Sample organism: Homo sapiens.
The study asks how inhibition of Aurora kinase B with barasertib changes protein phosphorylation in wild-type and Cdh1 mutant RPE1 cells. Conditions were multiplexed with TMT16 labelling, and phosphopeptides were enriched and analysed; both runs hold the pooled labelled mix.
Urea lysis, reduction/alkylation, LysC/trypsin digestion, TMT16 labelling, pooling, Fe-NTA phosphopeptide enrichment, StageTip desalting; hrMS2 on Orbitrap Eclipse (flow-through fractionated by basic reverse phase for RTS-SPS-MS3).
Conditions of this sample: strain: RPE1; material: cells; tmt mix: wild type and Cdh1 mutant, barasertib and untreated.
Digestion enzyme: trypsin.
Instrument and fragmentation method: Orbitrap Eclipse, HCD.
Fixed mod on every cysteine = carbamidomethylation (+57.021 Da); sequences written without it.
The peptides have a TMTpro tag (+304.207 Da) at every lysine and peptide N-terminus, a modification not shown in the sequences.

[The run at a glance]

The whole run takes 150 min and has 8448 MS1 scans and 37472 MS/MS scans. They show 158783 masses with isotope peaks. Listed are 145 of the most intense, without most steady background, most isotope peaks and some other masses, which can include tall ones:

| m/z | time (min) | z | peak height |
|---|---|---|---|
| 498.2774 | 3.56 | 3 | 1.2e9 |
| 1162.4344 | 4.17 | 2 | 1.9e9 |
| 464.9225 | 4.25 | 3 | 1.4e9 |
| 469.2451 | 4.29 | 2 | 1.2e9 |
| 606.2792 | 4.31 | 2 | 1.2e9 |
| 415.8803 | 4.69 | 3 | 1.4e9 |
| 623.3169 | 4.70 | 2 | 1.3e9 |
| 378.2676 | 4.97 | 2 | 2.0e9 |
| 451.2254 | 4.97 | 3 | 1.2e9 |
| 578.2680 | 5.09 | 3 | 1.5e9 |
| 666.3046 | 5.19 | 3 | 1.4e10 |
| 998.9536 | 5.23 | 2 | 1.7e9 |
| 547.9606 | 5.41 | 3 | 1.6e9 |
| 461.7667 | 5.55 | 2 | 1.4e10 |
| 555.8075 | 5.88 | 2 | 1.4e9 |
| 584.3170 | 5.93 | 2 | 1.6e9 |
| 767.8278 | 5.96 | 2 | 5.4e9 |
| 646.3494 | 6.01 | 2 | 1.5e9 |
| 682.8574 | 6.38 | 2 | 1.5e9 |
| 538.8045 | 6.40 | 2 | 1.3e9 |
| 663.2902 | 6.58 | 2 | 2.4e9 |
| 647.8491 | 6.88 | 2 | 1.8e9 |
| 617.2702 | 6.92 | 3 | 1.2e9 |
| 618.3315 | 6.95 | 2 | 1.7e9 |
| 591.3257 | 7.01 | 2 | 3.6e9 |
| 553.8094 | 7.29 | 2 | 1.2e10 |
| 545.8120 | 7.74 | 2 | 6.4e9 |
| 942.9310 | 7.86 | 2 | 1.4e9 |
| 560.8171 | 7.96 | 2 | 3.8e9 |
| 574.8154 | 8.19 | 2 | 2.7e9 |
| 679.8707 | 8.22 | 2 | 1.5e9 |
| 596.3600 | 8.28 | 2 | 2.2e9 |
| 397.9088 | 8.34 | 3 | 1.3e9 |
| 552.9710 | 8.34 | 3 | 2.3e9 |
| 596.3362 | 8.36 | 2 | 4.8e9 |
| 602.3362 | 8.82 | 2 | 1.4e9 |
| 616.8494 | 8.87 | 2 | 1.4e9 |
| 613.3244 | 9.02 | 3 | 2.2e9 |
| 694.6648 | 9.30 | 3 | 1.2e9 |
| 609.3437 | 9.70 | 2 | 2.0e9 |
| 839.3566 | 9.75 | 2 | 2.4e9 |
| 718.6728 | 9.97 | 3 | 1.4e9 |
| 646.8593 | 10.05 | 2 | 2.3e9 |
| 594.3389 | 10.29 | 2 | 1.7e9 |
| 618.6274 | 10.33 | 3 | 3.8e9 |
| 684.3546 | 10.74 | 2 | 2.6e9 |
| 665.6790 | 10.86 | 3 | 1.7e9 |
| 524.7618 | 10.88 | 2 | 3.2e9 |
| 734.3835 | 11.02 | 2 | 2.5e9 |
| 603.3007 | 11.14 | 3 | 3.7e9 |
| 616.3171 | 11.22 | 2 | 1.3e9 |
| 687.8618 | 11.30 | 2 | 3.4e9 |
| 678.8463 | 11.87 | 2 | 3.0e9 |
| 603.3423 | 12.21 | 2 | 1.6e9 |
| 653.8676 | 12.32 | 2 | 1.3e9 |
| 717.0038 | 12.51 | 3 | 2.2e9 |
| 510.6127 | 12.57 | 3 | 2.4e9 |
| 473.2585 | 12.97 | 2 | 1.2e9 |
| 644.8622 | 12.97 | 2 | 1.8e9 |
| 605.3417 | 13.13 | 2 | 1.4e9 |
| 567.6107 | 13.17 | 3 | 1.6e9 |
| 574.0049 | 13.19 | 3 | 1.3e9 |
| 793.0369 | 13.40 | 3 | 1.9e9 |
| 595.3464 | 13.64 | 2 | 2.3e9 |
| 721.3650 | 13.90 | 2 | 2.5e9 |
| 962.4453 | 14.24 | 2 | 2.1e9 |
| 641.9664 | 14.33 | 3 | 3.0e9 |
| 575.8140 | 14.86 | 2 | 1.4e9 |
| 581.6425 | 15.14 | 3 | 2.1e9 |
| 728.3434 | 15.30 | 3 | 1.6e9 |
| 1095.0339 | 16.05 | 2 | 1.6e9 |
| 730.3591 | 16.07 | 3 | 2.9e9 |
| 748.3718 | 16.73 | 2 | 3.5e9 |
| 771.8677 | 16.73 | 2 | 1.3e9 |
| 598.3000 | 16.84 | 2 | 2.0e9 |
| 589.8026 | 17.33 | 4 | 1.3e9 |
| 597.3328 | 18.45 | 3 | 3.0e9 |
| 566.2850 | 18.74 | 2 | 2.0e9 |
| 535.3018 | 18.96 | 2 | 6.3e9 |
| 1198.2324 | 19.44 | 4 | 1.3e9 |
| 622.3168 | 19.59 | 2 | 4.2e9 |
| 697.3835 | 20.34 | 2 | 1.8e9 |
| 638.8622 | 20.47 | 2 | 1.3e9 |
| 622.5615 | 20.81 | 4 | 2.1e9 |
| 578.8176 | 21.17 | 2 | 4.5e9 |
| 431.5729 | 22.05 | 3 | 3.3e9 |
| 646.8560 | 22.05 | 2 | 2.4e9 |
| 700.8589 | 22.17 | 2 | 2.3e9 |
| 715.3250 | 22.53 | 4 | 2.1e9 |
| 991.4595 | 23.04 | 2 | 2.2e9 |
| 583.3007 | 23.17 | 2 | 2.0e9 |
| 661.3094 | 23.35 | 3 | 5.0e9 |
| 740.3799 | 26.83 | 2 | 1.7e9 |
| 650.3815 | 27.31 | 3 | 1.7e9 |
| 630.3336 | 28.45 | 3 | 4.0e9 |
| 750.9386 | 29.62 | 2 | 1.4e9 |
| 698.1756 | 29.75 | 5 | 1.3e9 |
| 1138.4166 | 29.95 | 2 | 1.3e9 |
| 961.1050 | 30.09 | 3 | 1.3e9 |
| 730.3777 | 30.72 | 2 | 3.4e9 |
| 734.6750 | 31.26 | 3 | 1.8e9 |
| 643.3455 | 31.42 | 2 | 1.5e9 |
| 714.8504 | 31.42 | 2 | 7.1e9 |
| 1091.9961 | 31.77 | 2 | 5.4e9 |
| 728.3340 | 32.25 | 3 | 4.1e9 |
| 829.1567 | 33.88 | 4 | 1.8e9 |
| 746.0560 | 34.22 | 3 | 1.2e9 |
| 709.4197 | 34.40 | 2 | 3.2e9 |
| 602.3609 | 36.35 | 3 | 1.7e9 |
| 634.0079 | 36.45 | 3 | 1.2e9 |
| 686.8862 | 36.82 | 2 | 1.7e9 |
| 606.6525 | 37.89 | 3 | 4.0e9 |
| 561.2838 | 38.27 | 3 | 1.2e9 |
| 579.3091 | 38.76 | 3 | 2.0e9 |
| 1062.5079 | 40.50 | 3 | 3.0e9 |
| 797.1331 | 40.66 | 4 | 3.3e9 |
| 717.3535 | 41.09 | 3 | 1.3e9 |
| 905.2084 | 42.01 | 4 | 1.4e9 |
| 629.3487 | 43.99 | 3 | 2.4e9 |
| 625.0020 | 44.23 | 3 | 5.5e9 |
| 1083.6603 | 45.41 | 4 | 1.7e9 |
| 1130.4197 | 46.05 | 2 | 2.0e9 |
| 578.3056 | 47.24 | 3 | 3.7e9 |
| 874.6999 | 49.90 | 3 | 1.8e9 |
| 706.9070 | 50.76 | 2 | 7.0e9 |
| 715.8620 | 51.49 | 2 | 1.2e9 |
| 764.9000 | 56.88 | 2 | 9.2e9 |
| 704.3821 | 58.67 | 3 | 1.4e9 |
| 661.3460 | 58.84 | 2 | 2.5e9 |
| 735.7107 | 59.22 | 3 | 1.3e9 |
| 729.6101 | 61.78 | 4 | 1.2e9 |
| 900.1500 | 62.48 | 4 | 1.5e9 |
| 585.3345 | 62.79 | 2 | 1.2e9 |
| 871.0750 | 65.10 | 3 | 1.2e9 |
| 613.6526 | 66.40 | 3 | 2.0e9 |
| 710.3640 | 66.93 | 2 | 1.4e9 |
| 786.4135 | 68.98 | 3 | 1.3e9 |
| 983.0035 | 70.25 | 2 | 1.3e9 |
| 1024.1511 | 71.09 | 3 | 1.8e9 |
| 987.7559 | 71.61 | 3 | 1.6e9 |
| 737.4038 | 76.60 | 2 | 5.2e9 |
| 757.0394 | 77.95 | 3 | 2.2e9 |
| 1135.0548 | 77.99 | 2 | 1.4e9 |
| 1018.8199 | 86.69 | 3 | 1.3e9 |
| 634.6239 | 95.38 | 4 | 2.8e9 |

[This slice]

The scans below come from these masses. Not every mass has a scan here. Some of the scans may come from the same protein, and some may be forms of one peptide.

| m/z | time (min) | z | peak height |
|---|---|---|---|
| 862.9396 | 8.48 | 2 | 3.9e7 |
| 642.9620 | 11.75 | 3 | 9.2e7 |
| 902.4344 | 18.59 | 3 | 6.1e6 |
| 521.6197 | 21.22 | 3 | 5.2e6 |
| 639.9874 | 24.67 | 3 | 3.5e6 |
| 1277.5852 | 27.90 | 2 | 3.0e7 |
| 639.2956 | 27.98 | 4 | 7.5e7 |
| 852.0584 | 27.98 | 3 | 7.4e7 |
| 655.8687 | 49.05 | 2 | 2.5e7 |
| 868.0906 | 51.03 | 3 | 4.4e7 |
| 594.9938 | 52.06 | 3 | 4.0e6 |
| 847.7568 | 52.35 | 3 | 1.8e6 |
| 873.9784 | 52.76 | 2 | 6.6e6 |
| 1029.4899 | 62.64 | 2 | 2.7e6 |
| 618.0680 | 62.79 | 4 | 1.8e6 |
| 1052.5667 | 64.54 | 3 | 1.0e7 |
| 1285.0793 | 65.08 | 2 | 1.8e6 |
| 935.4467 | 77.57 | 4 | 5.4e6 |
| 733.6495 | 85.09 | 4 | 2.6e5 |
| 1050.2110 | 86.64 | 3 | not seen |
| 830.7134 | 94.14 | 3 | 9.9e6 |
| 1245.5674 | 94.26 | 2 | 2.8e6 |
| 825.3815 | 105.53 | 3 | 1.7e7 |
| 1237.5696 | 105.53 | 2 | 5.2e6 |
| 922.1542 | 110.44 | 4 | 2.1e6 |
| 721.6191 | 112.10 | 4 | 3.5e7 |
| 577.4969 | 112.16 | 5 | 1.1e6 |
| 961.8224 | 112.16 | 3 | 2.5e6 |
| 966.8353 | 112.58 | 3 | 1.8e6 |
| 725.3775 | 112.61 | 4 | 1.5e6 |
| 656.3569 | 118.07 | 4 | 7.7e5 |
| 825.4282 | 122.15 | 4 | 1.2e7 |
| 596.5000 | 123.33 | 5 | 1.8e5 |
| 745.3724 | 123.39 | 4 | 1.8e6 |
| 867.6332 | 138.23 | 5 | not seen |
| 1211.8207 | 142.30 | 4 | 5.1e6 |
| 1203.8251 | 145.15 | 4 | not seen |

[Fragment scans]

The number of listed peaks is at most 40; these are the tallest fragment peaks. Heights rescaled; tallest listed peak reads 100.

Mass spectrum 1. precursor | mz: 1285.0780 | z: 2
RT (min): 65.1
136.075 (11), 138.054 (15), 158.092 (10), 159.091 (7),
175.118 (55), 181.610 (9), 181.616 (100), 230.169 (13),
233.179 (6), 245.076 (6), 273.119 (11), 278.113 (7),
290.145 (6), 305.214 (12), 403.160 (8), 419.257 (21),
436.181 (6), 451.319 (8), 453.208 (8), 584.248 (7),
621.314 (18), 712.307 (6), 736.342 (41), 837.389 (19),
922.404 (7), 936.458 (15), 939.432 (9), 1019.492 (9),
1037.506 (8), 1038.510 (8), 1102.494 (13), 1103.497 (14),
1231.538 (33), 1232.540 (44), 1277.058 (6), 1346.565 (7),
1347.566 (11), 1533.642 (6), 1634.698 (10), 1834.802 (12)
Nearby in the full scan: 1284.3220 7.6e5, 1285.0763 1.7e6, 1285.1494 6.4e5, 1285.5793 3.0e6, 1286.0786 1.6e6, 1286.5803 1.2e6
Sequence: NSDDTVTWDEYNIQMYDR [very high]
Labelled peaks: 136.075 immonium Y | 158.092 y1-NH3 | 159.091 immonium W | 175.118 y1 | 245.076 internal-DE | 273.119 y2-NH3 | 278.113 internal-YN | 290.145 y2 | 305.214 whole tag | 403.160 internal-TWD | 419.257 b1 | 436.181 y3-NH3 | 453.208 y3 | 584.248 y4 | 621.314 b3 | 712.307 y5 | 736.342 b4 | 837.389 b5 | 922.404 y7-NH3 | 936.458 b6 | 939.432 y7 | 1019.492 b7-H2O | 1037.506 b7 | 1038.510 b7+i | 1102.494 y8 | 1103.497 y8+i | 1231.538 y9 | 1232.540 y9+i | 1346.565 y10 | 1347.566 y10+i

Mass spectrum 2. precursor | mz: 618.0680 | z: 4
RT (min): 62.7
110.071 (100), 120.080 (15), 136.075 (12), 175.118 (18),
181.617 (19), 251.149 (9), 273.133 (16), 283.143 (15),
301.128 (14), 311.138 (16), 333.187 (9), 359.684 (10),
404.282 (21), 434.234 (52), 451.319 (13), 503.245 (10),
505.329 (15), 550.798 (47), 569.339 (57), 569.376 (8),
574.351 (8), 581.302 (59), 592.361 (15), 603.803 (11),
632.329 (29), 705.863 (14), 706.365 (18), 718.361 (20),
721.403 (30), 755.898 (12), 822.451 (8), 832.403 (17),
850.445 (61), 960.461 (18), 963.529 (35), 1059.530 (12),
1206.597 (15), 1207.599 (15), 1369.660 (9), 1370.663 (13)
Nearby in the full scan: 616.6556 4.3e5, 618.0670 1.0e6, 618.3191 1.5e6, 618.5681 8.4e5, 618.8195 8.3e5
Sequence: VTSEELHYFVQNHFTSAR [very high]
Labelled peaks: 110.071 immonium H | 120.080 immonium F | 136.075 immonium Y | 175.118 y1 | 251.149 internal-LH | 273.133 internal-HY-CO | 283.143 internal-YF-CO | 301.128 internal-HY | 311.138 internal-YF | 333.187 y3 | 359.684 y6^2 | 404.282 b1 | 434.234 y4 | 505.329 b2 | 550.798 b7^2 | 574.351 b3-H2O | 581.302 y5 | 592.361 b3 | 603.803 y10^2 | 632.329 b8^2 | 705.863 b9^2 | 706.365 b9^2+i | 718.361 y6 | 721.403 b4 | 822.451 a5 | 832.403 y7 | 850.445 b5 | 960.461 y8 | 963.529 b6 | 1059.530 y9 | 1206.597 y10 | 1207.599 y10+i | 1369.660 y11 | 1370.663 y11+i

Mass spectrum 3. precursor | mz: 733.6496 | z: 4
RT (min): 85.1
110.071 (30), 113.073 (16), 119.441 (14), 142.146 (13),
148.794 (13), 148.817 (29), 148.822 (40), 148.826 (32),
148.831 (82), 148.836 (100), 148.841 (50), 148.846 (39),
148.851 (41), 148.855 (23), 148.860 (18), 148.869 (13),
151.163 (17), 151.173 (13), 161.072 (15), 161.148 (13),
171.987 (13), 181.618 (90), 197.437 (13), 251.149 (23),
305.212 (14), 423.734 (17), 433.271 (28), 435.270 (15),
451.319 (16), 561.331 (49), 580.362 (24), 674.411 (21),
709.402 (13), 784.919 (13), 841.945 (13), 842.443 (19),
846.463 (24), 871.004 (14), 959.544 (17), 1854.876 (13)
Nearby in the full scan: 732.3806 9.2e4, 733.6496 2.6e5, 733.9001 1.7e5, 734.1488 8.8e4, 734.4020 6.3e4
Sequence: QQLTEDGDSFLHLAIIHEEK [high]
Labelled peaks: 110.071 immonium H | 305.212 whole tag | 423.734 y4^2 | 433.271 b1 | 435.270 internal-LHLA | 451.319 y1 | 561.331 b2 | 580.362 y2 | 674.411 b3 | 709.402 y3 | 846.463 y4 | 871.004 y12^2 | 959.544 y5

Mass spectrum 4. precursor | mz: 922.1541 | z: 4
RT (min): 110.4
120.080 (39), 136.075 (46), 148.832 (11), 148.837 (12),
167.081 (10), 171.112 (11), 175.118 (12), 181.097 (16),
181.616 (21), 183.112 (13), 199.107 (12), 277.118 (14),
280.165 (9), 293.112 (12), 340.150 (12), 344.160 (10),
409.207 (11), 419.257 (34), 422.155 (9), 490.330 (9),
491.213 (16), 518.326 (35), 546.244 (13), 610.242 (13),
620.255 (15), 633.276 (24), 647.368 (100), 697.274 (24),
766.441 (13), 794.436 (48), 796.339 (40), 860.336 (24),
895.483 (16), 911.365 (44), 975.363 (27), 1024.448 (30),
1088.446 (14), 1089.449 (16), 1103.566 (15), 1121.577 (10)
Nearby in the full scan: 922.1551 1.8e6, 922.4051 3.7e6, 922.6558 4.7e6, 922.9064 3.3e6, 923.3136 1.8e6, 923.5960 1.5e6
Sequence: NVEFEPTYEEFPSLESDS(+79.97)LLDYSCM(+15.99)QR [very low]; alternatively NVEFEPTYEEFPSLES(+79.97)DSLLDYSCM(+15.99)QR [very low]; alternatively NVEFEPTYEEFPS(+79.97)LESDSLLDYSCM(+15.99)QR [very low]; alternatively NVEFEPTY(+79.97)EEFPSLESDSLLDYSCM(+15.99)QR [very low]
Same sequence; the site is what is uncertain.
Labelled peaks (top candidate): 120.080 immonium F | 136.075 immonium Y | 171.112 internal-PT-CO | 175.118 y1 | 181.097 internal-PT-H2O | 199.107 internal-PT | 277.118 internal-EF | 293.112 internal-YE | 419.257 b1 | 422.155 y6-NH3^2 | 490.330 a2 | 491.213 internal-EPTY | 518.326 b2 | 546.244 y4-CH4SO | 610.242 y4 | 620.255 internal-PTYEE | 633.276 y5-CH4SO | 647.368 b3 | 697.274 y5 | 766.441 a4 | 794.436 b4 | 796.339 y6-CH4SO | 860.336 y6 | 911.365 y7-CH4SO | 975.363 y7 | 1024.448 y8-CH4SO | 1088.446 y8 | 1089.449 y8+i | 1103.566 b7-H2O | 1121.577 b7

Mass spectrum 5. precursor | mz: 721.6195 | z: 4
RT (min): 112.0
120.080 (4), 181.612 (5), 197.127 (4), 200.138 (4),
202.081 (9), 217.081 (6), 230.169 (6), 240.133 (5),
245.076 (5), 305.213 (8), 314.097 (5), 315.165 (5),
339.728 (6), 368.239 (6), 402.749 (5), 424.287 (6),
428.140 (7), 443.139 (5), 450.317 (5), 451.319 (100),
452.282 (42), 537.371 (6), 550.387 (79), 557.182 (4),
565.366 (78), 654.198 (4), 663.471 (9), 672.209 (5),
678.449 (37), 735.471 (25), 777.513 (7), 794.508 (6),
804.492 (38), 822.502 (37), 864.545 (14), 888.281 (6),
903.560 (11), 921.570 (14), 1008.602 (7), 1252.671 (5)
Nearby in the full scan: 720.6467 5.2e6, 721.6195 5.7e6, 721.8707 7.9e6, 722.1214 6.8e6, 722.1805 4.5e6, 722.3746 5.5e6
Sequence: FIIGSVSEDNS(+79.97)EDEISNLVK [high]
Labelled peaks: 120.080 immonium F | 202.081 internal-SN | 217.081 internal-SE | 245.076 internal-ED | 305.213 whole tag | 315.165 internal-ISN | 424.287 a1 | 451.319 y1 | 452.282 b1 | 537.371 a2 | 550.387 y2 | 565.366 b2 | 663.471 y3 | 678.449 b3 | 735.471 b4 | 777.513 y4 | 794.508 a5 | 804.492 b5-H2O | 822.502 b5 | 864.545 y5 | 903.560 b6-H2O | 921.570 b6 | 1008.602 b7 | 1252.671 b9

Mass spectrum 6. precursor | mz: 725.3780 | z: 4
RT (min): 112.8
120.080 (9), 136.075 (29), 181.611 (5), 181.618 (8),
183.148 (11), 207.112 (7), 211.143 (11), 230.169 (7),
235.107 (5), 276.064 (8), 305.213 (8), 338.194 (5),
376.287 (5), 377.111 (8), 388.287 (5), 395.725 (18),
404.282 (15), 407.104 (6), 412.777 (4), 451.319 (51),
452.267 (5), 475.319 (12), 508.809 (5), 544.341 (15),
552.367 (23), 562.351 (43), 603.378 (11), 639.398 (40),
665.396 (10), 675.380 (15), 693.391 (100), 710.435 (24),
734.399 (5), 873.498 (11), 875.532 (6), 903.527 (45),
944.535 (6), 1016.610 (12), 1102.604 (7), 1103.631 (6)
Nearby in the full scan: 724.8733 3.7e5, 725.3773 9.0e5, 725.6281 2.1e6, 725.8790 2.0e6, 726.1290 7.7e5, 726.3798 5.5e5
Sequence: VASMPLISSTCDMVSAAYASTK [very high]
Labelled peaks: 136.075 immonium Y | 183.148 internal-PL-CO | 207.112 internal-AY-CO | 211.143 internal-PL | 235.107 internal-AY | 276.064 internal-CD | 305.213 whole tag | 376.287 a1 | 377.111 internal-TCD | 404.282 b1 | 407.104 internal-CDM | 451.319 y1 | 475.319 b2 | 544.341 b3-H2O | 552.367 y2 | 562.351 b3 | 639.398 y3 | 665.396 a4 | 675.380 b4-H2O | 693.391 b4 | 710.435 y4 | 873.498 y5 | 875.532 a6 | 903.527 b6 | 944.535 y6 | 1016.610 b7 | 1102.604 y8

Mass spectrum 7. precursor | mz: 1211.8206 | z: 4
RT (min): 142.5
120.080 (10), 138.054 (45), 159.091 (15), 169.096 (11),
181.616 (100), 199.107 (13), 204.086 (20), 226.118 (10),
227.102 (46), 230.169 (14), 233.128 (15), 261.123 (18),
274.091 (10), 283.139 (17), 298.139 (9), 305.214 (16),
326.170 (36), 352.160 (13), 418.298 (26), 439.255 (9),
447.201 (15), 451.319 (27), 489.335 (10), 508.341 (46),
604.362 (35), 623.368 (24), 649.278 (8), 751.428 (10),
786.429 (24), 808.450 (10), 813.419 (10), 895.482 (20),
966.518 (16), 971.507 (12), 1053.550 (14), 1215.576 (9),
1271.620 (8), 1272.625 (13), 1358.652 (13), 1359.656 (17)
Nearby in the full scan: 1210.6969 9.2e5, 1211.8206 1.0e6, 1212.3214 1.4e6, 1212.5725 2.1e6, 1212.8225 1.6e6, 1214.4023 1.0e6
Sequence: LADFGSASM(+15.99)ASPANS(+79.97)FVGTPYWMAPEVILAM(+15.99)DEGQYDGK [very low]; alternatively LADFGSASM(+15.99)ASPANSFVGT(+79.97)PYWM(+15.99)APEVILAMDEGQYDGK [very low]; alternatively LADFGSASM(+15.99)ASPANS(+79.97)FVGTPYWM(+15.99)APEVILAMDEGQYDGK [very low]
Same sequence; the site is what is uncertain.
Labelled peaks (top candidate): 120.080 immonium F | 159.091 immonium W | 169.096 internal-PA | 199.107 internal-TP | 227.102 internal-PE | 233.128 internal-PY-CO | 261.123 internal-PY | 283.139 internal-PAN | 298.139 internal-APE | 305.214 whole tag | 326.170 internal-PEV | 418.298 b1 | 439.255 internal-PEVI | 447.201 internal-PYW | 451.319 y1 | 489.335 b2 | 508.341 y2 | 604.362 b3 | 623.368 y3 | 649.278 internal-PYWMA | 751.428 b4 | 786.429 y4 | 808.450 b5 | 895.482 b6 | 966.518 b7 | 971.507 y6 | 1053.550 b8 | 1215.576 y8 | 1271.620 b10 | 1272.625 b10+i | 1358.652 b11 | 1359.656 b11+i

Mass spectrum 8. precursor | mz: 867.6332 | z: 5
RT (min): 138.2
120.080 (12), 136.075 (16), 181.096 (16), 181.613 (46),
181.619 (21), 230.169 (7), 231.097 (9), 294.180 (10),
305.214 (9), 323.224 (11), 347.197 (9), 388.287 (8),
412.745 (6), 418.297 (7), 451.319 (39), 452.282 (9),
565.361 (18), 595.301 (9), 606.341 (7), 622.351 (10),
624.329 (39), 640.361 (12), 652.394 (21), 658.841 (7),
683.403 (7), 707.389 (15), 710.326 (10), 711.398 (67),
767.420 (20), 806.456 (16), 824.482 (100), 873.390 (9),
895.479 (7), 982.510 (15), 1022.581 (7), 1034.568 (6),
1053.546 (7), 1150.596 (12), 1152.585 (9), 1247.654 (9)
Sequence: FSTAIPTLLGNIQGEELLVSECEGGS(+79.97)PPASQDSNK [moderate]; alternatively FSTAIPTLLGNIQGEELLVS(+79.97)ECEGGSPPASQDSNK [very low]
Same sequence; the site is what is uncertain.
Labelled peaks (top candidate): 120.080 immonium F | 305.214 whole tag | 451.319 y1 | 452.282 b1 | 565.361 y2 | 622.351 b3-H2O | 624.329 y9^2 | 640.361 b3 | 652.394 y3 | 658.841 y10-H3PO4^2 | 683.403 a4 | 711.398 b4 | 767.420 y4 | 824.482 b5 | 895.479 y5 | 982.510 y6 | 1022.581 b7 | 1053.546 y7 | 1150.596 y8 | 1247.654 y9

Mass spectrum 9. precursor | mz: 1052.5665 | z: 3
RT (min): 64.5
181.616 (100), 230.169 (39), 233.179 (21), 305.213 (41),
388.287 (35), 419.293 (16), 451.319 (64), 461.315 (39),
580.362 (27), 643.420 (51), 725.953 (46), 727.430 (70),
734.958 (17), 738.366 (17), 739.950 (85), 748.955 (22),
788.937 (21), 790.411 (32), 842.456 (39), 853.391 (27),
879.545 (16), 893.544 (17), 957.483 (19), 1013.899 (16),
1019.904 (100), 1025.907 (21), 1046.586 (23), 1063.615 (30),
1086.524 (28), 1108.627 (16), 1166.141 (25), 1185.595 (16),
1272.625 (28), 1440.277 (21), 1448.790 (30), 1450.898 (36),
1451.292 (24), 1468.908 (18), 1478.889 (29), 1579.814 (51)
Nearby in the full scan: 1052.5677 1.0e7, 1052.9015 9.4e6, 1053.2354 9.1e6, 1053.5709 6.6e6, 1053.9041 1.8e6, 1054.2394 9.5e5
Sequence: RLS(+79.97)SASTGKPPLSVEDDFEK [low]; alternatively RLSSAS(+79.97)TGKPPLSVEDDFEK [very low]; alternatively RLSS(+79.97)ASTGKPPLSVEDDFEK [very low]; alternatively RLSSAST(+79.97)GKPPLSVEDDFEK [very low]
Same sequence; the site is what is uncertain.
Labelled peaks (top candidate): 305.213 whole tag | 451.319 y1 | 461.315 b1 | 580.362 y2 | 643.420 b3-H3PO4 | 727.430 y3 | 739.950 b9-H3PO4^2 | 788.937 b9^2 | 790.411 y11^2 | 842.456 y4 | 893.544 b12-H3PO4^2 | 957.483 y5 | 1019.904 prec-H3PO4^3 | 1046.586 b8-H3PO4 | 1086.524 y6 | 1108.627 b16-H3PO4^2 | 1166.141 b17-H3PO4^2 | 1185.595 y7 | 1272.625 y8 | 1478.889 b9-H3PO4 | 1579.814 y11

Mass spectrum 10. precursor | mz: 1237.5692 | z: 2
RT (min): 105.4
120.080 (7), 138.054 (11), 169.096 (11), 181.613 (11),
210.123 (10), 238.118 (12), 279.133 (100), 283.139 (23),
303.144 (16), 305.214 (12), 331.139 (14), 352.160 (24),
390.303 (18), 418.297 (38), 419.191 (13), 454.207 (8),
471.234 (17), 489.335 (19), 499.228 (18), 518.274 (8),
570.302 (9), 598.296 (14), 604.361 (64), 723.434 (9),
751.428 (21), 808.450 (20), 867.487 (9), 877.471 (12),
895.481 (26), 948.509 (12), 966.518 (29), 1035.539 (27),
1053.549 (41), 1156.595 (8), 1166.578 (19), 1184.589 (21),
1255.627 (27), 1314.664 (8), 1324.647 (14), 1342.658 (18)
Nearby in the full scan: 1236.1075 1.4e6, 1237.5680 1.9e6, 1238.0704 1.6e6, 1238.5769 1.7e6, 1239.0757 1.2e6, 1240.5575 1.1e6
Sequence: LADFGSASMASPANSFVGT(+79.97)PY [moderate]; alternatively LADFGSASMASPANS(+79.97)FVGTPY [very low]
Same sequence; the site is what is uncertain.
Labelled peaks (top candidate): 120.080 immonium F | 169.096 internal-PA | 279.133 y2 | 283.139 internal-PAN | 305.214 whole tag | 390.303 a1 | 418.297 b1 | 419.191 y4-H3PO4 | 489.335 b2 | 604.361 b3 | 723.434 a4 | 751.428 b4 | 808.450 b5 | 867.487 a6 | 877.471 b6-H2O | 895.481 b6 | 948.509 b7-H2O | 966.518 b7 | 1035.539 b8-H2O | 1053.549 b8 | 1156.595 a9 | 1166.578 b9-H2O | 1184.589 b9 | 1255.627 b10 | 1314.664 a11 | 1324.647 b11-H2O | 1342.658 b11

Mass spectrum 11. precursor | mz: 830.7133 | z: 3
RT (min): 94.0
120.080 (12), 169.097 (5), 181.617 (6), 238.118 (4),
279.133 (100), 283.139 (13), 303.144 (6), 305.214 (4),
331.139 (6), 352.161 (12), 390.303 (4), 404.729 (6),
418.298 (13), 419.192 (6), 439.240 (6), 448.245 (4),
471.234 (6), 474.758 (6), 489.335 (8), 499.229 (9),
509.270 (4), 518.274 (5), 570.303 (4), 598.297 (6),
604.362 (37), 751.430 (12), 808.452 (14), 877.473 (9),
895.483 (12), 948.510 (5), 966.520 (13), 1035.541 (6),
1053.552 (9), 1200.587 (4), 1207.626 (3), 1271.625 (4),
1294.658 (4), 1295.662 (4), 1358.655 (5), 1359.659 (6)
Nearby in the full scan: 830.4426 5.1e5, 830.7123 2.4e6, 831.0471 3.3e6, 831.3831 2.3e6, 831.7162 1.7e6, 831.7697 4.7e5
Sequence: LADFGSASM(+15.99)ASPANSFVGT(+79.97)PY [moderate]; alternatively LADFGSASM(+15.99)ASPANS(+79.97)FVGTPY [very low]; alternatively LADFGSASM(+15.99)AS(+79.97)PANSFVGTPY [very low]
Same sequence; the site is what is uncertain.
Labelled peaks (top candidate): 120.080 immonium F | 169.097 internal-PA | 279.133 y2 | 283.139 internal-PAN | 305.214 whole tag | 390.303 a1 | 418.298 b1 | 419.192 y4-H3PO4 | 489.335 b2 | 604.362 b3 | 751.430 b4 | 808.452 b5 | 877.473 b6-H2O | 895.483 b6 | 948.510 b7-H2O | 966.520 b7 | 1035.541 b8-H2O | 1053.552 b8 | 1200.587 b9 | 1207.626 b10-CH4SO | 1271.625 b10 | 1294.658 b11-CH4SO | 1295.662 b11-CH4SO+i | 1358.655 b11 | 1359.659 b11+i

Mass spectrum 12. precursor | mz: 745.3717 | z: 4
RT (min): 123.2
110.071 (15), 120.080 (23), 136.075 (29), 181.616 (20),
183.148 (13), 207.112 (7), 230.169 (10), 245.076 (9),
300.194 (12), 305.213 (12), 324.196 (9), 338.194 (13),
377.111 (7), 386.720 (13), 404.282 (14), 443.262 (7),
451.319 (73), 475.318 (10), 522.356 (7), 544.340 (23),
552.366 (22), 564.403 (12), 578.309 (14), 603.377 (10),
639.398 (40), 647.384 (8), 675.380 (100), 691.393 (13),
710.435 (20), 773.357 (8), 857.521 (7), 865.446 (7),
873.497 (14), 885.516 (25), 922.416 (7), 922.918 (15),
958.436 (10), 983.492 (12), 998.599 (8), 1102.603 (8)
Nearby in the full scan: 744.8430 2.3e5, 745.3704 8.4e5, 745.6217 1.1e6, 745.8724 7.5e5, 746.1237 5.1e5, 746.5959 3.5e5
Compared with scan 6, the neutral mass is about 79.97 Da heavier. Shared peaks include that scan's b1, b2, y1, y2, y3, y4, y5 and y8. Shifted by that mass: that scan's b4 to 773.357, b6 to 983.492.
Sequence: VAS(+79.97)MPLISSTCDMVSAAYASTK [very high]
Labelled peaks: 136.075 immonium Y | 305.213 whole tag | 377.111 internal-TCD | 404.282 b1 | 451.319 y1 | 475.318 b2 | 544.340 b3-H3PO4 | 552.366 y2 | 639.398 y3 | 675.380 b4-H3PO4 | 710.435 y4 | 773.357 b4 | 873.497 y5 | 885.516 b6-H3PO4 | 983.492 b6 | 998.599 b7-H3PO4 | 1102.603 y8

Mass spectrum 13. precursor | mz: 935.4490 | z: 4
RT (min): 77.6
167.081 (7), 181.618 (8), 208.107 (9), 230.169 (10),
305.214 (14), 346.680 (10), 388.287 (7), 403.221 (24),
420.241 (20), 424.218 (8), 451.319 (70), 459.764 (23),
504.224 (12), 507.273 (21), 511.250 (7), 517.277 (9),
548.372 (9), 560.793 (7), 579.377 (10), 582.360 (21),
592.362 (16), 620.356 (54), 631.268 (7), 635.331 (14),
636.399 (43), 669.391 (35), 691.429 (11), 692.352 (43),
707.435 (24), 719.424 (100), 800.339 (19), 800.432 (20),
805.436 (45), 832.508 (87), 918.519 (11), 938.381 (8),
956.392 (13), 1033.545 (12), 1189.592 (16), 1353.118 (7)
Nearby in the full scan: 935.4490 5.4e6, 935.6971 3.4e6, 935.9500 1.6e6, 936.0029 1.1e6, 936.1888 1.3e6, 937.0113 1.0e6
Sequence: DSLVLPPTQSSSDSS(+79.97)PPEVSGPSSSQMSMK via the M+1 peak [very low]; alternatively DSLVLPPTQSS(+79.97)SDSSPPEVSGPSSSQMSMK via the M+1 peak [very low]; alternatively DSLVLPPTQS(+79.97)SSDSSPPEVSGPSSSQMSMK via the M+1 peak [very low]; alternatively DSLVLPPTQSSSDS(+79.97)SPPEVSGPSSSQMSMK via the M+1 peak [very low]
Same sequence; the site is what is uncertain.
Labelled peaks (top candidate): 305.214 whole tag | 420.241 b1 | 424.218 internal-PPTQ | 451.319 y1 | 507.273 b2 | 511.250 internal-PPTQS | 582.360 y2 | 592.362 a3 | 620.356 b3 | 669.391 y3 | 691.429 a4 | 719.424 b4 | 800.432 y4 | 832.508 b5 | 1189.592 y8

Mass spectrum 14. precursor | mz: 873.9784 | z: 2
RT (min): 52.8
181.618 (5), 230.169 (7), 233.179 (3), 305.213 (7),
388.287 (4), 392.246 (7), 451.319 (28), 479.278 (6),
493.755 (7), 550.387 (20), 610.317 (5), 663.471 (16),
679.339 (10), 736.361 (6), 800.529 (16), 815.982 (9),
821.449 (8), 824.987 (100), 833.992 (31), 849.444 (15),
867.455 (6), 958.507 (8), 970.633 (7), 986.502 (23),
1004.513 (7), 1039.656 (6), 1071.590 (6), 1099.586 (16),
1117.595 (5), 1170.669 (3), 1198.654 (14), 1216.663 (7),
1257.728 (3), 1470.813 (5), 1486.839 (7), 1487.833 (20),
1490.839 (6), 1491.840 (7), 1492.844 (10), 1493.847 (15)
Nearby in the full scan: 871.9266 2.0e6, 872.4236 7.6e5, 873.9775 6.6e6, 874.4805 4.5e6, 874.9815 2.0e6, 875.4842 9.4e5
Sequence: SSMS(+79.97)GLHLVK [very high]
Labelled peaks: 305.213 whole tag | 392.246 b1 | 451.319 y1 | 479.278 b2 | 493.755 b7-H3PO4^2 | 550.387 y2 | 610.317 b3 | 663.471 y3 | 679.339 b4-H3PO4 | 736.361 b5-H3PO4 | 800.529 y4 | 824.987 prec-H3PO4^2 | 849.444 b6-H3PO4 | 970.633 y6 | 986.502 b7-H3PO4 | 1039.656 y7-H3PO4 | 1099.586 b8-H3PO4 | 1198.654 b9-H3PO4 | 1257.728 y9-H3PO4

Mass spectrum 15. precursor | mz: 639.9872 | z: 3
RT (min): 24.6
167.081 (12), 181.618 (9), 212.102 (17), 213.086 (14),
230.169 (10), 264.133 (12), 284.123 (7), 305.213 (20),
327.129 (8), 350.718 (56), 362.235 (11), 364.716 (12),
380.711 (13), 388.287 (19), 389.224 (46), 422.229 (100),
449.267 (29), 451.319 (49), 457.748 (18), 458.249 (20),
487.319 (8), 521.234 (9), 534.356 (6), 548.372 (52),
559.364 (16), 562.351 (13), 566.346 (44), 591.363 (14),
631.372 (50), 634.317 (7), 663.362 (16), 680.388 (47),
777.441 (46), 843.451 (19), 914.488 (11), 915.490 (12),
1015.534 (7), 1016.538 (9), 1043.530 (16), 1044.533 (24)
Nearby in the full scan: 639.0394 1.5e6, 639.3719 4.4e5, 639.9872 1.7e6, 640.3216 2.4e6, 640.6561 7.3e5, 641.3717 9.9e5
Sequence: GSIS(+79.97)PDAEPNDK [very high]
Labelled peaks: 212.102 internal-PN | 213.086 internal-PD | 284.123 internal-PDA | 305.213 whole tag | 327.129 internal-PND | 362.235 b1 | 380.711 y4-NH3^2 | 389.224 y4^2 | 449.267 b2 | 451.319 y1 | 534.356 a3 | 562.351 b3 | 566.346 y2 | 631.372 b4-H3PO4 | 663.362 y3-NH3 | 680.388 y3 | 777.441 y4 | 843.451 b6-H3PO4 | 914.488 b7-H3PO4 | 915.490 b7-H3PO4+i | 1043.530 b8-H3PO4

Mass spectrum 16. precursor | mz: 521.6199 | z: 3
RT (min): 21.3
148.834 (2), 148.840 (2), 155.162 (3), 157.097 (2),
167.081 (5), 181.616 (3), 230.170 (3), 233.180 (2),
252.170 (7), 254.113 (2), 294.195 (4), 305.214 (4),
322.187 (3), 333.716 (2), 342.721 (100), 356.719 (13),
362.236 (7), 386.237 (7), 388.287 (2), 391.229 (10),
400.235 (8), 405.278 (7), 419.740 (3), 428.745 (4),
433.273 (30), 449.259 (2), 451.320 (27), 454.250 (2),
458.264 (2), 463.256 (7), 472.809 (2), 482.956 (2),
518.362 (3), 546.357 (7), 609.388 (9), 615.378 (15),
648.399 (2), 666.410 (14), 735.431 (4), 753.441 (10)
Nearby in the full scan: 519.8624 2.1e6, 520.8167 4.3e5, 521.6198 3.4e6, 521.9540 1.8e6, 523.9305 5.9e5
Sequence: GALS(+79.97)PSGSAK [very high]
Labelled peaks: 305.214 whole tag | 362.236 b1 | 405.278 a2 | 433.273 b2 | 451.320 y1 | 518.362 a3 | 546.357 b3 | 609.388 y3 | 615.378 b4-H3PO4 | 648.399 y4-H2O | 666.410 y4 | 735.431 y5-H2O | 753.441 y5

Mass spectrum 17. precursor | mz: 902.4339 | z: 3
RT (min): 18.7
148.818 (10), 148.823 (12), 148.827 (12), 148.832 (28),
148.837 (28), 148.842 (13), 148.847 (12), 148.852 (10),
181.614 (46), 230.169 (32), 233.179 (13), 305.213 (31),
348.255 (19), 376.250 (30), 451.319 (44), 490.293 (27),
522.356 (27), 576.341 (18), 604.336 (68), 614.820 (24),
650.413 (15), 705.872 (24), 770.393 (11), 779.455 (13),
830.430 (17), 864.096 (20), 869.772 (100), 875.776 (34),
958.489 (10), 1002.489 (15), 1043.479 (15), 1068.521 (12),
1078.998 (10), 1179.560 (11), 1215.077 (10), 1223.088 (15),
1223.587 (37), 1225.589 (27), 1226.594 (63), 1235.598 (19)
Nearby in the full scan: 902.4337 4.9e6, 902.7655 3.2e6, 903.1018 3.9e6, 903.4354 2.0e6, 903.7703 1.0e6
Sequence: ANNPEQNRLS(+79.97)ECEEQAK [very high]
Labelled peaks: 305.213 whole tag | 348.255 a1 | 376.250 b1 | 451.319 y1 | 490.293 b2 | 522.356 y2 | 576.341 a3 | 604.336 b3 | 614.820 b8^2 | 650.413 y3 | 705.872 b10-H3PO4^2 | 770.393 b11-H3PO4^2 | 779.455 y4 | 830.430 b5 | 869.772 prec-H3PO4^3 | 958.489 b6 | 1002.489 y14-H3PO4^2 | 1043.479 b15-H3PO4^2 | 1068.521 y6 | 1078.998 b16-H3PO4^2 | 1179.560 y7-H2O

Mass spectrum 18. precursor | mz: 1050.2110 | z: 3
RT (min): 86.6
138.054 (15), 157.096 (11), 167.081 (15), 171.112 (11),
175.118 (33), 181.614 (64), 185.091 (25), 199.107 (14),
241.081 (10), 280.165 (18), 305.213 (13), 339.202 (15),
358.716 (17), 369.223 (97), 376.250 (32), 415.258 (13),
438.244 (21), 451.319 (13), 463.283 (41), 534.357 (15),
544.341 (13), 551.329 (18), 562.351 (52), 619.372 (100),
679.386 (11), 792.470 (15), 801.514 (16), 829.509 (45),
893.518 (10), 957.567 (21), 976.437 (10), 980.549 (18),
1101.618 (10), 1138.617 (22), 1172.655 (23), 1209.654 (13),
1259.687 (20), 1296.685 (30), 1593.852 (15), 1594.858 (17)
Sequence: ASVGPLQSGASPTPSISASASTLQLS(+79.97)PPR [very high]
Labelled peaks: 157.096 internal-VG | 167.081 internal-SP-H2O | 171.112 internal-PT-CO | 175.118 y1 | 185.091 internal-SP | 199.107 internal-PT | 305.213 whole tag | 339.202 internal-PLQ | 369.223 y3 | 376.250 b1 | 438.244 y4-H3PO4 | 463.283 b2 | 534.357 a3 | 544.341 b3-H2O | 551.329 y5-H3PO4 | 562.351 b3 | 619.372 b4 | 679.386 y6-H3PO4 | 792.470 y7-H3PO4 | 801.514 a6 | 829.509 b6 | 893.518 y8-H3PO4 | 957.567 b7 | 980.549 y9-H3PO4 | 1101.618 b9 | 1138.617 y11-H3PO4 | 1172.655 b10 | 1209.654 y12-H3PO4 | 1259.687 b11 | 1296.685 y13-H3PO4 | 1593.852 y16-H3PO4 | 1594.858 y16-H3PO4+i

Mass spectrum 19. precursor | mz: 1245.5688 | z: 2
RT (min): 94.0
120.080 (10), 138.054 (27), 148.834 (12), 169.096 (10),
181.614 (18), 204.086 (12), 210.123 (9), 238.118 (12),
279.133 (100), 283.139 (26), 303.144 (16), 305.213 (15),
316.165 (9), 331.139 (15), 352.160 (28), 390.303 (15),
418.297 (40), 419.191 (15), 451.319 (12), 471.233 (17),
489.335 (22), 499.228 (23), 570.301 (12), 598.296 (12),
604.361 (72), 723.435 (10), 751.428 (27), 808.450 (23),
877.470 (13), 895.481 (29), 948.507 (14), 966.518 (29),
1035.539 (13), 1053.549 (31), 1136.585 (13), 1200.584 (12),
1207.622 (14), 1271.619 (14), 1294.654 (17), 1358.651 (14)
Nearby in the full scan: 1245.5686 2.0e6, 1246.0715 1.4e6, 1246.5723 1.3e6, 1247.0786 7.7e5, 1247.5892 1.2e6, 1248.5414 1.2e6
Sequence: LADFGSASM(+15.99)ASPANSFVGT(+79.97)PY [moderate]; alternatively LADFGSASM(+15.99)ASPANS(+79.97)FVGTPY [very low]
Same sequence; the site is what is uncertain.
Labelled peaks (top candidate): 120.080 immonium F | 169.096 internal-PA | 279.133 y2 | 283.139 internal-PAN | 305.213 whole tag | 390.303 a1 | 418.297 b1 | 419.191 y4-H3PO4 | 489.335 b2 | 604.361 b3 | 723.435 a4 | 751.428 b4 | 808.450 b5 | 877.470 b6-H2O | 895.481 b6 | 948.507 b7-H2O | 966.518 b7 | 1035.539 b8-H2O | 1053.549 b8 | 1136.585 b9-CH4SO | 1200.584 b9 | 1207.622 b10-CH4SO | 1271.619 b10 | 1294.654 b11-CH4SO | 1358.651 b11

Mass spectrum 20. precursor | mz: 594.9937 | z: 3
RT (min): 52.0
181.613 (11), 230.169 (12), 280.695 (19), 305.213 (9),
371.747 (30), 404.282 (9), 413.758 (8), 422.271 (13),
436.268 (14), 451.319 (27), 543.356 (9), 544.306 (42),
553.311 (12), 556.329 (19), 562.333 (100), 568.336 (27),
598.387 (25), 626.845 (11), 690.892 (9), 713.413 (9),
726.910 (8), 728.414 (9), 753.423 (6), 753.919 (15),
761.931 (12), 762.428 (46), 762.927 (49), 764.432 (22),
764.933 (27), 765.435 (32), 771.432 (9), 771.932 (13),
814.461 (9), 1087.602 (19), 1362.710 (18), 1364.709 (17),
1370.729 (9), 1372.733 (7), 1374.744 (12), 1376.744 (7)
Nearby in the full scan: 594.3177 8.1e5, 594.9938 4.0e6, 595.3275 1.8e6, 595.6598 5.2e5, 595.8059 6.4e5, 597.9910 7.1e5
Sequence: VRLS(+79.97)ETDFK [very high]
Labelled peaks: 280.695 b2^2 | 305.213 whole tag | 371.747 b4-H3PO4^2 | 404.282 b1 | 436.268 b5-H3PO4^2 | 451.319 y1 | 543.356 b2-NH3 | 544.306 b7-H3PO4^2 | 562.333 prec-H3PO4^3 | 598.387 y2 | 713.413 y3 | 814.461 y4 | 1087.602 b7-H3PO4

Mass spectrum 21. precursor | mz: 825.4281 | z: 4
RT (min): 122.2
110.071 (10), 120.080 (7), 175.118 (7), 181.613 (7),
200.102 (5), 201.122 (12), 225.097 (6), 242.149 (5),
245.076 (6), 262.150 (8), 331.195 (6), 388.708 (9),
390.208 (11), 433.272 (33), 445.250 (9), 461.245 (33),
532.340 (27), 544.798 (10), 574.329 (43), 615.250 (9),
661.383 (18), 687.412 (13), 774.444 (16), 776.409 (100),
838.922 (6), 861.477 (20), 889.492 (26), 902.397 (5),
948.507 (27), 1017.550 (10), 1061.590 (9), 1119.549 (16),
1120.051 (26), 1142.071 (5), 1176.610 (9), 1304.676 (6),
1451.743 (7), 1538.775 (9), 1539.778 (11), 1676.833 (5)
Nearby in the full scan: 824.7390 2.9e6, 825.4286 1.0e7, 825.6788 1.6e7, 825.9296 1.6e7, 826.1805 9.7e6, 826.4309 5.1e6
Sequence: QVEDLQATFSSIHSFQDLSSSILAQSR [very high]
Labelled peaks: 110.071 immonium H | 120.080 immonium F | 175.118 y1 | 200.102 internal-QA | 201.122 internal-SI | 225.097 internal-HS | 242.149 internal-LQ | 245.076 internal-ED | 262.150 y2 | 390.208 y3 | 433.272 b1 | 461.245 y4 | 532.340 b2 | 574.329 y5 | 661.383 b3 | 687.412 y6 | 774.444 y7 | 776.409 b4 | 861.477 y8 | 889.492 b5 | 948.507 y9 | 1017.550 b6 | 1061.590 y10 | 1119.549 b17^2 | 1120.051 b17^2+i | 1176.610 y11 | 1304.676 y12 | 1451.743 y13 | 1538.775 y14 | 1539.778 y14+i

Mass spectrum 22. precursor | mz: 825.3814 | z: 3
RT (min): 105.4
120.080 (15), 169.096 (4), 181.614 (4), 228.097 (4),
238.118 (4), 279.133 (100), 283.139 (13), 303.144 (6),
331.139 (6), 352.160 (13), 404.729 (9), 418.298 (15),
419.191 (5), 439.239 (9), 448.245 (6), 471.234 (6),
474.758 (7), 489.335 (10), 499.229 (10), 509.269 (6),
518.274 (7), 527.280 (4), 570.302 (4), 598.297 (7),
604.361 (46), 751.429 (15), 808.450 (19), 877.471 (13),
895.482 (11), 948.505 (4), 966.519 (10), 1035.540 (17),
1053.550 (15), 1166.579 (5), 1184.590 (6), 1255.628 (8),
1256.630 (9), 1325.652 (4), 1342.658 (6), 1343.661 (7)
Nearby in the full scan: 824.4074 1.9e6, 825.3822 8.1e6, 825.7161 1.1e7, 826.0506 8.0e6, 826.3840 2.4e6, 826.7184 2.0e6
Sequence: LADFGSASMASPANSFVGT(+79.97)PY [moderate]; alternatively LADFGSASMASPANS(+79.97)FVGTPY [very low]; alternatively LADFGSASMAS(+79.97)PANSFVGTPY [very low]
Same sequence; the site is what is uncertain.
Labelled peaks (top candidate): 120.080 immonium F | 169.096 internal-PA | 279.133 y2 | 283.139 internal-PAN | 418.298 b1 | 419.191 y4-H3PO4 | 489.335 b2 | 604.361 b3 | 751.429 b4 | 808.450 b5 | 877.471 b6-H2O | 895.482 b6 | 948.505 b7-H2O | 966.519 b7 | 1035.540 b8-H2O | 1053.550 b8 | 1166.579 b9-H2O | 1184.590 b9 | 1255.628 b10 | 1256.630 b10+i | 1342.658 b11 | 1343.661 b11+i

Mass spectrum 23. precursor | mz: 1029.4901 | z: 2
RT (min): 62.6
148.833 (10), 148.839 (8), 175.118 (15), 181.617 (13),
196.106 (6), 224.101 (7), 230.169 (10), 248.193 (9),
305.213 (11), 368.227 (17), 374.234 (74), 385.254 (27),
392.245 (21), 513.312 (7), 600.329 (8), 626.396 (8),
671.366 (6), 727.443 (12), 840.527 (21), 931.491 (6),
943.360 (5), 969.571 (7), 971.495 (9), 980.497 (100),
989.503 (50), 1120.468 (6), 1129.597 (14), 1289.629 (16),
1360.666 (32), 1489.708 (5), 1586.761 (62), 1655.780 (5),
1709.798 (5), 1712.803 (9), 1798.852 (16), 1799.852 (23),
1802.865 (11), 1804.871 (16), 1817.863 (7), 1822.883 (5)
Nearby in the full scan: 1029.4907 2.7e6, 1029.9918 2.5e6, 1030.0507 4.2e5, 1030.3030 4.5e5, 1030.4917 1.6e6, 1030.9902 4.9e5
Sequence: S(+79.97)PEACCELTLQPLR [very high]
Labelled peaks: 175.118 y1 | 305.213 whole tag | 368.227 y3-NH3 | 385.254 y3 | 513.312 y4 | 600.329 b3-H3PO4 | 626.396 y5 | 671.366 b4-H3PO4 | 727.443 y6 | 840.527 y7 | 969.571 y8 | 980.497 prec-H3PO4^2 | 1120.468 b7-H3PO4 | 1129.597 y9 | 1289.629 y10 | 1360.666 y11 | 1489.708 y12 | 1586.761 y13

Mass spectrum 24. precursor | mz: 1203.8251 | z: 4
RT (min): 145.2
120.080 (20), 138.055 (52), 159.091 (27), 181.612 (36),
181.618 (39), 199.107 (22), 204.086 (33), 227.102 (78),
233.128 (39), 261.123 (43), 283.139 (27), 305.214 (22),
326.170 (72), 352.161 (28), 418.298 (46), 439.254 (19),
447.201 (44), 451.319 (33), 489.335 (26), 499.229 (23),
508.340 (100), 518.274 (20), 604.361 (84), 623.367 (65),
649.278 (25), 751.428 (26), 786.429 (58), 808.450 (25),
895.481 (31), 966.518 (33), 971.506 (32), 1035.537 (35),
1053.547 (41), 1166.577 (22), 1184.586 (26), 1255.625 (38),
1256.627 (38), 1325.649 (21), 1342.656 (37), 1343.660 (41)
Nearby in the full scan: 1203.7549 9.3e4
Sequence: LADFGSASMASPANSFVGT(+79.97)PYWMAPEVILAMDEGQYDGK [low]; alternatively LADFGSASMASPANS(+79.97)FVGTPYWMAPEVILAMDEGQYDGK [very low]
Same sequence; the site is what is uncertain.
Labelled peaks (top candidate): 120.080 immonium F | 159.091 immonium W | 199.107 internal-PE-CO | 227.102 internal-PE | 233.128 internal-PY-CO | 261.123 internal-PY | 283.139 internal-PAN | 305.214 whole tag | 326.170 internal-PEV | 418.298 b1 | 439.254 internal-PEVI | 447.201 internal-PYW | 451.319 y1 | 489.335 b2 | 508.340 y2 | 604.361 b3 | 623.367 y3 | 649.278 internal-PYWMA | 751.428 b4 | 786.429 y4 | 808.450 b5 | 895.481 b6 | 966.518 b7 | 971.506 y6 | 1035.537 b8-H2O | 1053.547 b8 | 1166.577 b9-H2O | 1184.586 b9 | 1255.625 b10 | 1256.627 b10+i | 1342.656 b11 | 1343.660 b11+i

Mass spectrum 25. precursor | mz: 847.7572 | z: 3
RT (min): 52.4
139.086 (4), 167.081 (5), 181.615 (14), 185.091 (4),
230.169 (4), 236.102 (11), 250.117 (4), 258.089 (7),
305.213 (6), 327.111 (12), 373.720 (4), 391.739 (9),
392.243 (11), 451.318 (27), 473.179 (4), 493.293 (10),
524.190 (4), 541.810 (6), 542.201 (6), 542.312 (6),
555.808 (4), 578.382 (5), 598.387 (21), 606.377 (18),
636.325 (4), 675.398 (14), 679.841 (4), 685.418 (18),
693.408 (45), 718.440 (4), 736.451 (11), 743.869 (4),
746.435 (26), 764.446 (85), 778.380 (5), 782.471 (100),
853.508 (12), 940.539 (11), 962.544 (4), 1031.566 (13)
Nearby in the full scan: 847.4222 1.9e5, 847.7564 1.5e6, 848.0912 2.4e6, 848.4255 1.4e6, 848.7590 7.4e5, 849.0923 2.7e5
Sequence: STLSAPTS(+79.97)PCSQSAPSFK [high]; alternatively STLSAPTSPCS(+79.97)QSAPSFK [very low]
Same sequence; the site is what is uncertain.
Labelled peaks (top candidate): 167.081 internal-PS-H2O | 185.091 internal-PS | 258.089 internal-PC | 305.213 whole tag | 391.739 y4^2 | 392.243 b1 | 451.318 y1 | 473.179 internal-PCSQ | 493.293 b2 | 578.382 a3 | 598.387 y2 | 606.377 b3 | 675.398 b4-H2O | 685.418 y3 | 693.408 b4 | 736.451 a5 | 746.435 b5-H2O | 764.446 b5 | 782.471 y4 | 853.508 y5 | 940.539 y6 | 962.544 b7 | 1031.566 b8-H3PO4

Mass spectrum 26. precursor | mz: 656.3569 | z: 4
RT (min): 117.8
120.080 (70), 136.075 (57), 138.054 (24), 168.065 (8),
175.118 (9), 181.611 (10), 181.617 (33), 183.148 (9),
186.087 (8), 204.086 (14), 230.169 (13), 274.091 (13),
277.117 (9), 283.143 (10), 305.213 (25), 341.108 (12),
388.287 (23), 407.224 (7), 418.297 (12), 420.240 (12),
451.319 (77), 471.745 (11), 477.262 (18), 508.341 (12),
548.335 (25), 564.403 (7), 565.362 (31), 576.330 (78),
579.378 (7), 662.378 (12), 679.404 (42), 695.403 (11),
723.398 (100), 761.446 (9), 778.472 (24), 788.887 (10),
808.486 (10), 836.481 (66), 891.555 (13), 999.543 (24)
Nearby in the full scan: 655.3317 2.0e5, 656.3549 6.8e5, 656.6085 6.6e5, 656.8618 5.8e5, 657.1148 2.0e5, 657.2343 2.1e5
Sequence: DGVFLYFEDNAGVIVNNK [very high]
Labelled peaks: 120.080 immonium F | 136.075 immonium Y | 186.087 internal-NA | 277.117 internal-FE | 305.213 whole tag | 420.240 b1 | 451.319 y1 | 477.262 b2 | 548.335 a3 | 565.362 y2 | 576.330 b3 | 662.378 y3-NH3 | 679.404 y3 | 695.403 a4 | 723.398 b4 | 761.446 y4-NH3 | 778.472 y4 | 808.486 a5 | 836.481 b5 | 891.555 y5 | 999.543 b6

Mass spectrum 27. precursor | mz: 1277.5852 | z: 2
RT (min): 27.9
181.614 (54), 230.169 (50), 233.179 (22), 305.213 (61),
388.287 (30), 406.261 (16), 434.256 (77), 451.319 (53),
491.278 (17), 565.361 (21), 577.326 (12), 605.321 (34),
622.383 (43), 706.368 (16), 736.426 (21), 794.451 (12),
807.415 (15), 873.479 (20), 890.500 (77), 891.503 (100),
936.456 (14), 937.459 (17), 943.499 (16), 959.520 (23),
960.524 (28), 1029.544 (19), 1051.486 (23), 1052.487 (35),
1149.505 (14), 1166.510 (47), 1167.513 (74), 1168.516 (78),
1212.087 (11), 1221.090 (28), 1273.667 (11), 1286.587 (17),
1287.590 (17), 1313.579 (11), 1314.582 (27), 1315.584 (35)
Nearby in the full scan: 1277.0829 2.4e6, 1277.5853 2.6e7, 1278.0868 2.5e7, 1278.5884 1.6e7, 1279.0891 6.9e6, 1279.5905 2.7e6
Sequence: EGNTTEDDFPSS(+79.97)PGNGNK [high]
Labelled peaks: 305.213 whole tag | 406.261 a1 | 434.256 b1 | 451.319 y1 | 491.278 b2 | 565.361 y2 | 577.326 a3 | 605.321 b3 | 622.383 y3 | 706.368 b4 | 736.426 y4 | 807.415 b5 | 873.479 y6-NH3 | 890.500 y6 | 936.456 b6 | 959.520 y7-H3PO4 | 1051.486 b7 | 1166.510 b8 | 1313.579 b9

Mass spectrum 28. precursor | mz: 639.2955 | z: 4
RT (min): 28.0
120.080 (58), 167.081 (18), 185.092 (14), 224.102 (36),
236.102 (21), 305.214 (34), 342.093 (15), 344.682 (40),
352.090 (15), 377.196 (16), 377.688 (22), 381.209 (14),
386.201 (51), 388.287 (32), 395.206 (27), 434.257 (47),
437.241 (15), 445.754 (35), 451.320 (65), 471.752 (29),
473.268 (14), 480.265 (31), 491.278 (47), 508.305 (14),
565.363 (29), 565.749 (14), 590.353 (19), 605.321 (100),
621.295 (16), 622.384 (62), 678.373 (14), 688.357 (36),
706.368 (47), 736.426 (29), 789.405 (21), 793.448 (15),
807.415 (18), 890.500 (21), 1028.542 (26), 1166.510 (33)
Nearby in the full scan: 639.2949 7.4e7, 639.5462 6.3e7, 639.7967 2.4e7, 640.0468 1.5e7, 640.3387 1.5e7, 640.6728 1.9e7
The same neutral mass as scan 27, at another charge and at about the same time. The peaks in common include scan 27's b4, b5, b8, y1, y2, y3, y4 and y6.
Sequence: EGNTTEDDFPSS(+79.97)PGNGNK [high]
Labelled peaks: 120.080 immonium F | 167.081 internal-PS-H2O | 185.092 internal-PS | 305.214 whole tag | 352.090 internal-PSS(+79.97) | 434.257 b1 | 437.241 y6-NH3^2 | 445.754 y6^2 | 451.320 y1 | 473.268 b2-H2O | 480.265 y7-H3PO4^2 | 491.278 b2 | 565.363 y2 | 605.321 b3 | 621.295 y9^2 | 622.384 y3 | 678.373 a4 | 688.357 b4-H2O | 706.368 b4 | 736.426 y4 | 789.405 b5-H2O | 793.448 y5 | 807.415 b5 | 890.500 y6 | 1166.510 b8

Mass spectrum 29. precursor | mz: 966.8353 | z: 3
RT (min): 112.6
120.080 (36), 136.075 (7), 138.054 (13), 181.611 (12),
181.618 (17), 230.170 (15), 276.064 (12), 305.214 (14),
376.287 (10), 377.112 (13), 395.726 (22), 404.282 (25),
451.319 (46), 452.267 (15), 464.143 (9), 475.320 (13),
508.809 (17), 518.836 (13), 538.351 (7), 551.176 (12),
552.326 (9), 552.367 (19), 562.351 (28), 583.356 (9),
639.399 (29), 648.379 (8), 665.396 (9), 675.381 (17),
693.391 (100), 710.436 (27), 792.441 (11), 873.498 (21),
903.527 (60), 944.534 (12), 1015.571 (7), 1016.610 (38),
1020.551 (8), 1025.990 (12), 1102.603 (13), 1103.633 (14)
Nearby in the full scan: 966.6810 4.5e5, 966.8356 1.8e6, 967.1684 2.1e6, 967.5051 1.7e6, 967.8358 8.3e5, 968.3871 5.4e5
Same neutral mass as scan 6, at another charge and at about the same time. Recurring here: that scan's b7, y1, y2, y3, y4, y5, y6 and y8.
Sequence: VASMPLISSTCDMVSAAYASTK [very high]
Labelled peaks: 136.075 immonium Y | 276.064 internal-CD | 305.214 whole tag | 376.287 a1 | 377.112 internal-TCD | 404.282 b1 | 451.319 y1 | 464.143 internal-STCD | 475.320 b2 | 552.367 y2 | 562.351 b3 | 639.399 y3 | 665.396 a4 | 675.381 b4-H2O | 693.391 b4 | 710.436 y4 | 873.498 y5 | 903.527 b6 | 944.534 y6 | 1015.571 y7 | 1016.610 b7 | 1102.603 y8 | 1103.633 b8

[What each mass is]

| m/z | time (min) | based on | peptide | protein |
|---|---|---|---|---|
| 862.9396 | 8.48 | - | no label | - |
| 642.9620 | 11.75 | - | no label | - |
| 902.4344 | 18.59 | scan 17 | ANNPEQNRLS(+79.97)ECEEQAK | SND1 |
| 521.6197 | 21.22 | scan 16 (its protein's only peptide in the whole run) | GALS(+79.97)PSGSAK | TBX2 (rests on one peptide) |
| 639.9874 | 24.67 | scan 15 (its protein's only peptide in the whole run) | GSIS(+79.97)PDAEPNDK | FHOD3 (rests on one peptide) |
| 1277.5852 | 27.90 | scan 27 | EGNTTEDDFPSS(+79.97)PGNGNK | WTAP |
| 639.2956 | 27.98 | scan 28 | EGNTTEDDFPSS(+79.97)PGNGNK | WTAP |
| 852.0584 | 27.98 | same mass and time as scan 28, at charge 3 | EGNTTEDDFPSS(+79.97)PGNGNK | WTAP |
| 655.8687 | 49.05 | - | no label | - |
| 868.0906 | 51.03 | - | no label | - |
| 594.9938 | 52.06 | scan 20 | VRLS(+79.97)ETDFK | WTAP |
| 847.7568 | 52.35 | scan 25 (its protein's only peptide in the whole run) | STLSAPTS(+79.97)PCSQSAPSFK (site uncertain) | FHOD3 (rests on one peptide) |
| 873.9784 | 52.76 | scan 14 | SSMS(+79.97)GLHLVK | ACACA |
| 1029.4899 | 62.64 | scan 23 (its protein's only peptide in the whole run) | S(+79.97)PEACCELTLQPLR | UROD (rests on one peptide) |
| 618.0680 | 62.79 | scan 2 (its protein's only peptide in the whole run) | VTSEELHYFVQNHFTSAR | UQCRC2 (rests on one peptide) |
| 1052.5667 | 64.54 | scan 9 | RLS(+79.97)SASTGKPPLSVEDDFEK (site uncertain) | ZC3H11A (or a close relative) |
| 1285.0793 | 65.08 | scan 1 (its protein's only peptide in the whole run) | NSDDTVTWDEYNIQMYDR | RCN2 (rests on one peptide) |
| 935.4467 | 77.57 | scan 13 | DSLVLPPTQSSSDSS(+79.97)PPEVSGPSSSQMSMK via the M+1 peak (only a guess) | ZC3H11A (or a close relative), if the peptide is right |
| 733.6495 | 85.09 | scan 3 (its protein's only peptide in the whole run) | QQLTEDGDSFLHLAIIHEEK | NFKBIA (rests on one peptide) |
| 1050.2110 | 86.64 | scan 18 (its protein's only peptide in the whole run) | ASVGPLQSGASPTPSISASASTLQLS(+79.97)PPR | ZNF280D (rests on one peptide) |
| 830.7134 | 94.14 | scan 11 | LADFGSASM(+15.99)ASPANSFVGT(+79.97)PY (site uncertain) | TAOK1 (or a close relative) |
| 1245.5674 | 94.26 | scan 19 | LADFGSASM(+15.99)ASPANSFVGT(+79.97)PY (site uncertain) | TAOK1 (or a close relative) |
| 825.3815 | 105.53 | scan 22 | LADFGSASMASPANSFVGT(+79.97)PY (site uncertain) | TAOK1 (or a close relative) |
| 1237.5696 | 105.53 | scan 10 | LADFGSASMASPANSFVGT(+79.97)PY (site uncertain) | TAOK1 (or a close relative) |
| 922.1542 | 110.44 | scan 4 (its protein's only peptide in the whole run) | NVEFEPTYEEFPSLESDS(+79.97)LLDYSCM(+15.99)QR (site uncertain) | ATP6V0A2 (rests on one peptide) |
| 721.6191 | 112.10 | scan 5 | FIIGSVSEDNS(+79.97)EDEISNLVK | ACACA |
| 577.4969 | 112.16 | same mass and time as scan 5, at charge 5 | FIIGSVSEDNS(+79.97)EDEISNLVK | ACACA |
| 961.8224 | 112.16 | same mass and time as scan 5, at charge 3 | FIIGSVSEDNS(+79.97)EDEISNLVK | ACACA |
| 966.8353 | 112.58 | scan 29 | VASMPLISSTCDMVSAAYASTK | PLIN3 |
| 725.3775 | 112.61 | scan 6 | VASMPLISSTCDMVSAAYASTK | PLIN3 |
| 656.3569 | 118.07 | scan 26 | DGVFLYFEDNAGVIVNNK | RPL23 |
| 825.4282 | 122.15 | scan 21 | QVEDLQATFSSIHSFQDLSSSILAQSR | PLIN3 |
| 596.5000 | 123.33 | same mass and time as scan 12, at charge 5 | VAS(+79.97)MPLISSTCDMVSAAYASTK | PLIN3 |
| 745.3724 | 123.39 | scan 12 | VAS(+79.97)MPLISSTCDMVSAAYASTK | PLIN3 |
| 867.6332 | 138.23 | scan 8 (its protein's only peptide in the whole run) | FSTAIPTLLGNIQGEELLVSECEGGS(+79.97)PPASQDSNK (site uncertain) | SMG1 (rests on one peptide) |
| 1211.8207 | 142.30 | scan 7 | LADFGSASM(+15.99)ASPANS(+79.97)FVGTPYWMAPEVILAM(+15.99)DEGQYDGK (site uncertain) | TAOK1 (or a close relative) |
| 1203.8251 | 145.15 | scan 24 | LADFGSASMASPANSFVGT(+79.97)PYWMAPEVILAMDEGQYDGK (site uncertain) | TAOK1 (or a close relative) |

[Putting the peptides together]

- Scans 5 and 14: 2 peptides of Acetyl-CoA carboxylase 1 (ACACA, Q13085). These scans cover residues 19-38 and 77-86 of its 2346 residues.
- Scans 6, 12, 21 and 29: 2 peptides of Perilipin-3 (PLIN3, O60664). These scans cover residues 29-50 and 365-391 of its 434 residues.
- Scans 7, 10, 11, 19, 22 and 24: 2 peptides of Serine/threonine-protein kinase TAO1 (TAOK1, Q7L7X3). These scans cover residues 167-205 of its 1001 residues. Each could also come from a close relative.
- Scans 15 and 25: 2 peptides of FH1/FH2 domain-containing protein 3 (FHOD3, Q2V2M9). These scans cover residues 372-389 and 760-771 of its 1422 residues.
- Scans 20, 27 and 28: 2 peptides of Pre-mRNA-splicing regulator WTAP (WTAP, Q15007). These scans cover residues 11-19 and 295-312 of its 396 residues.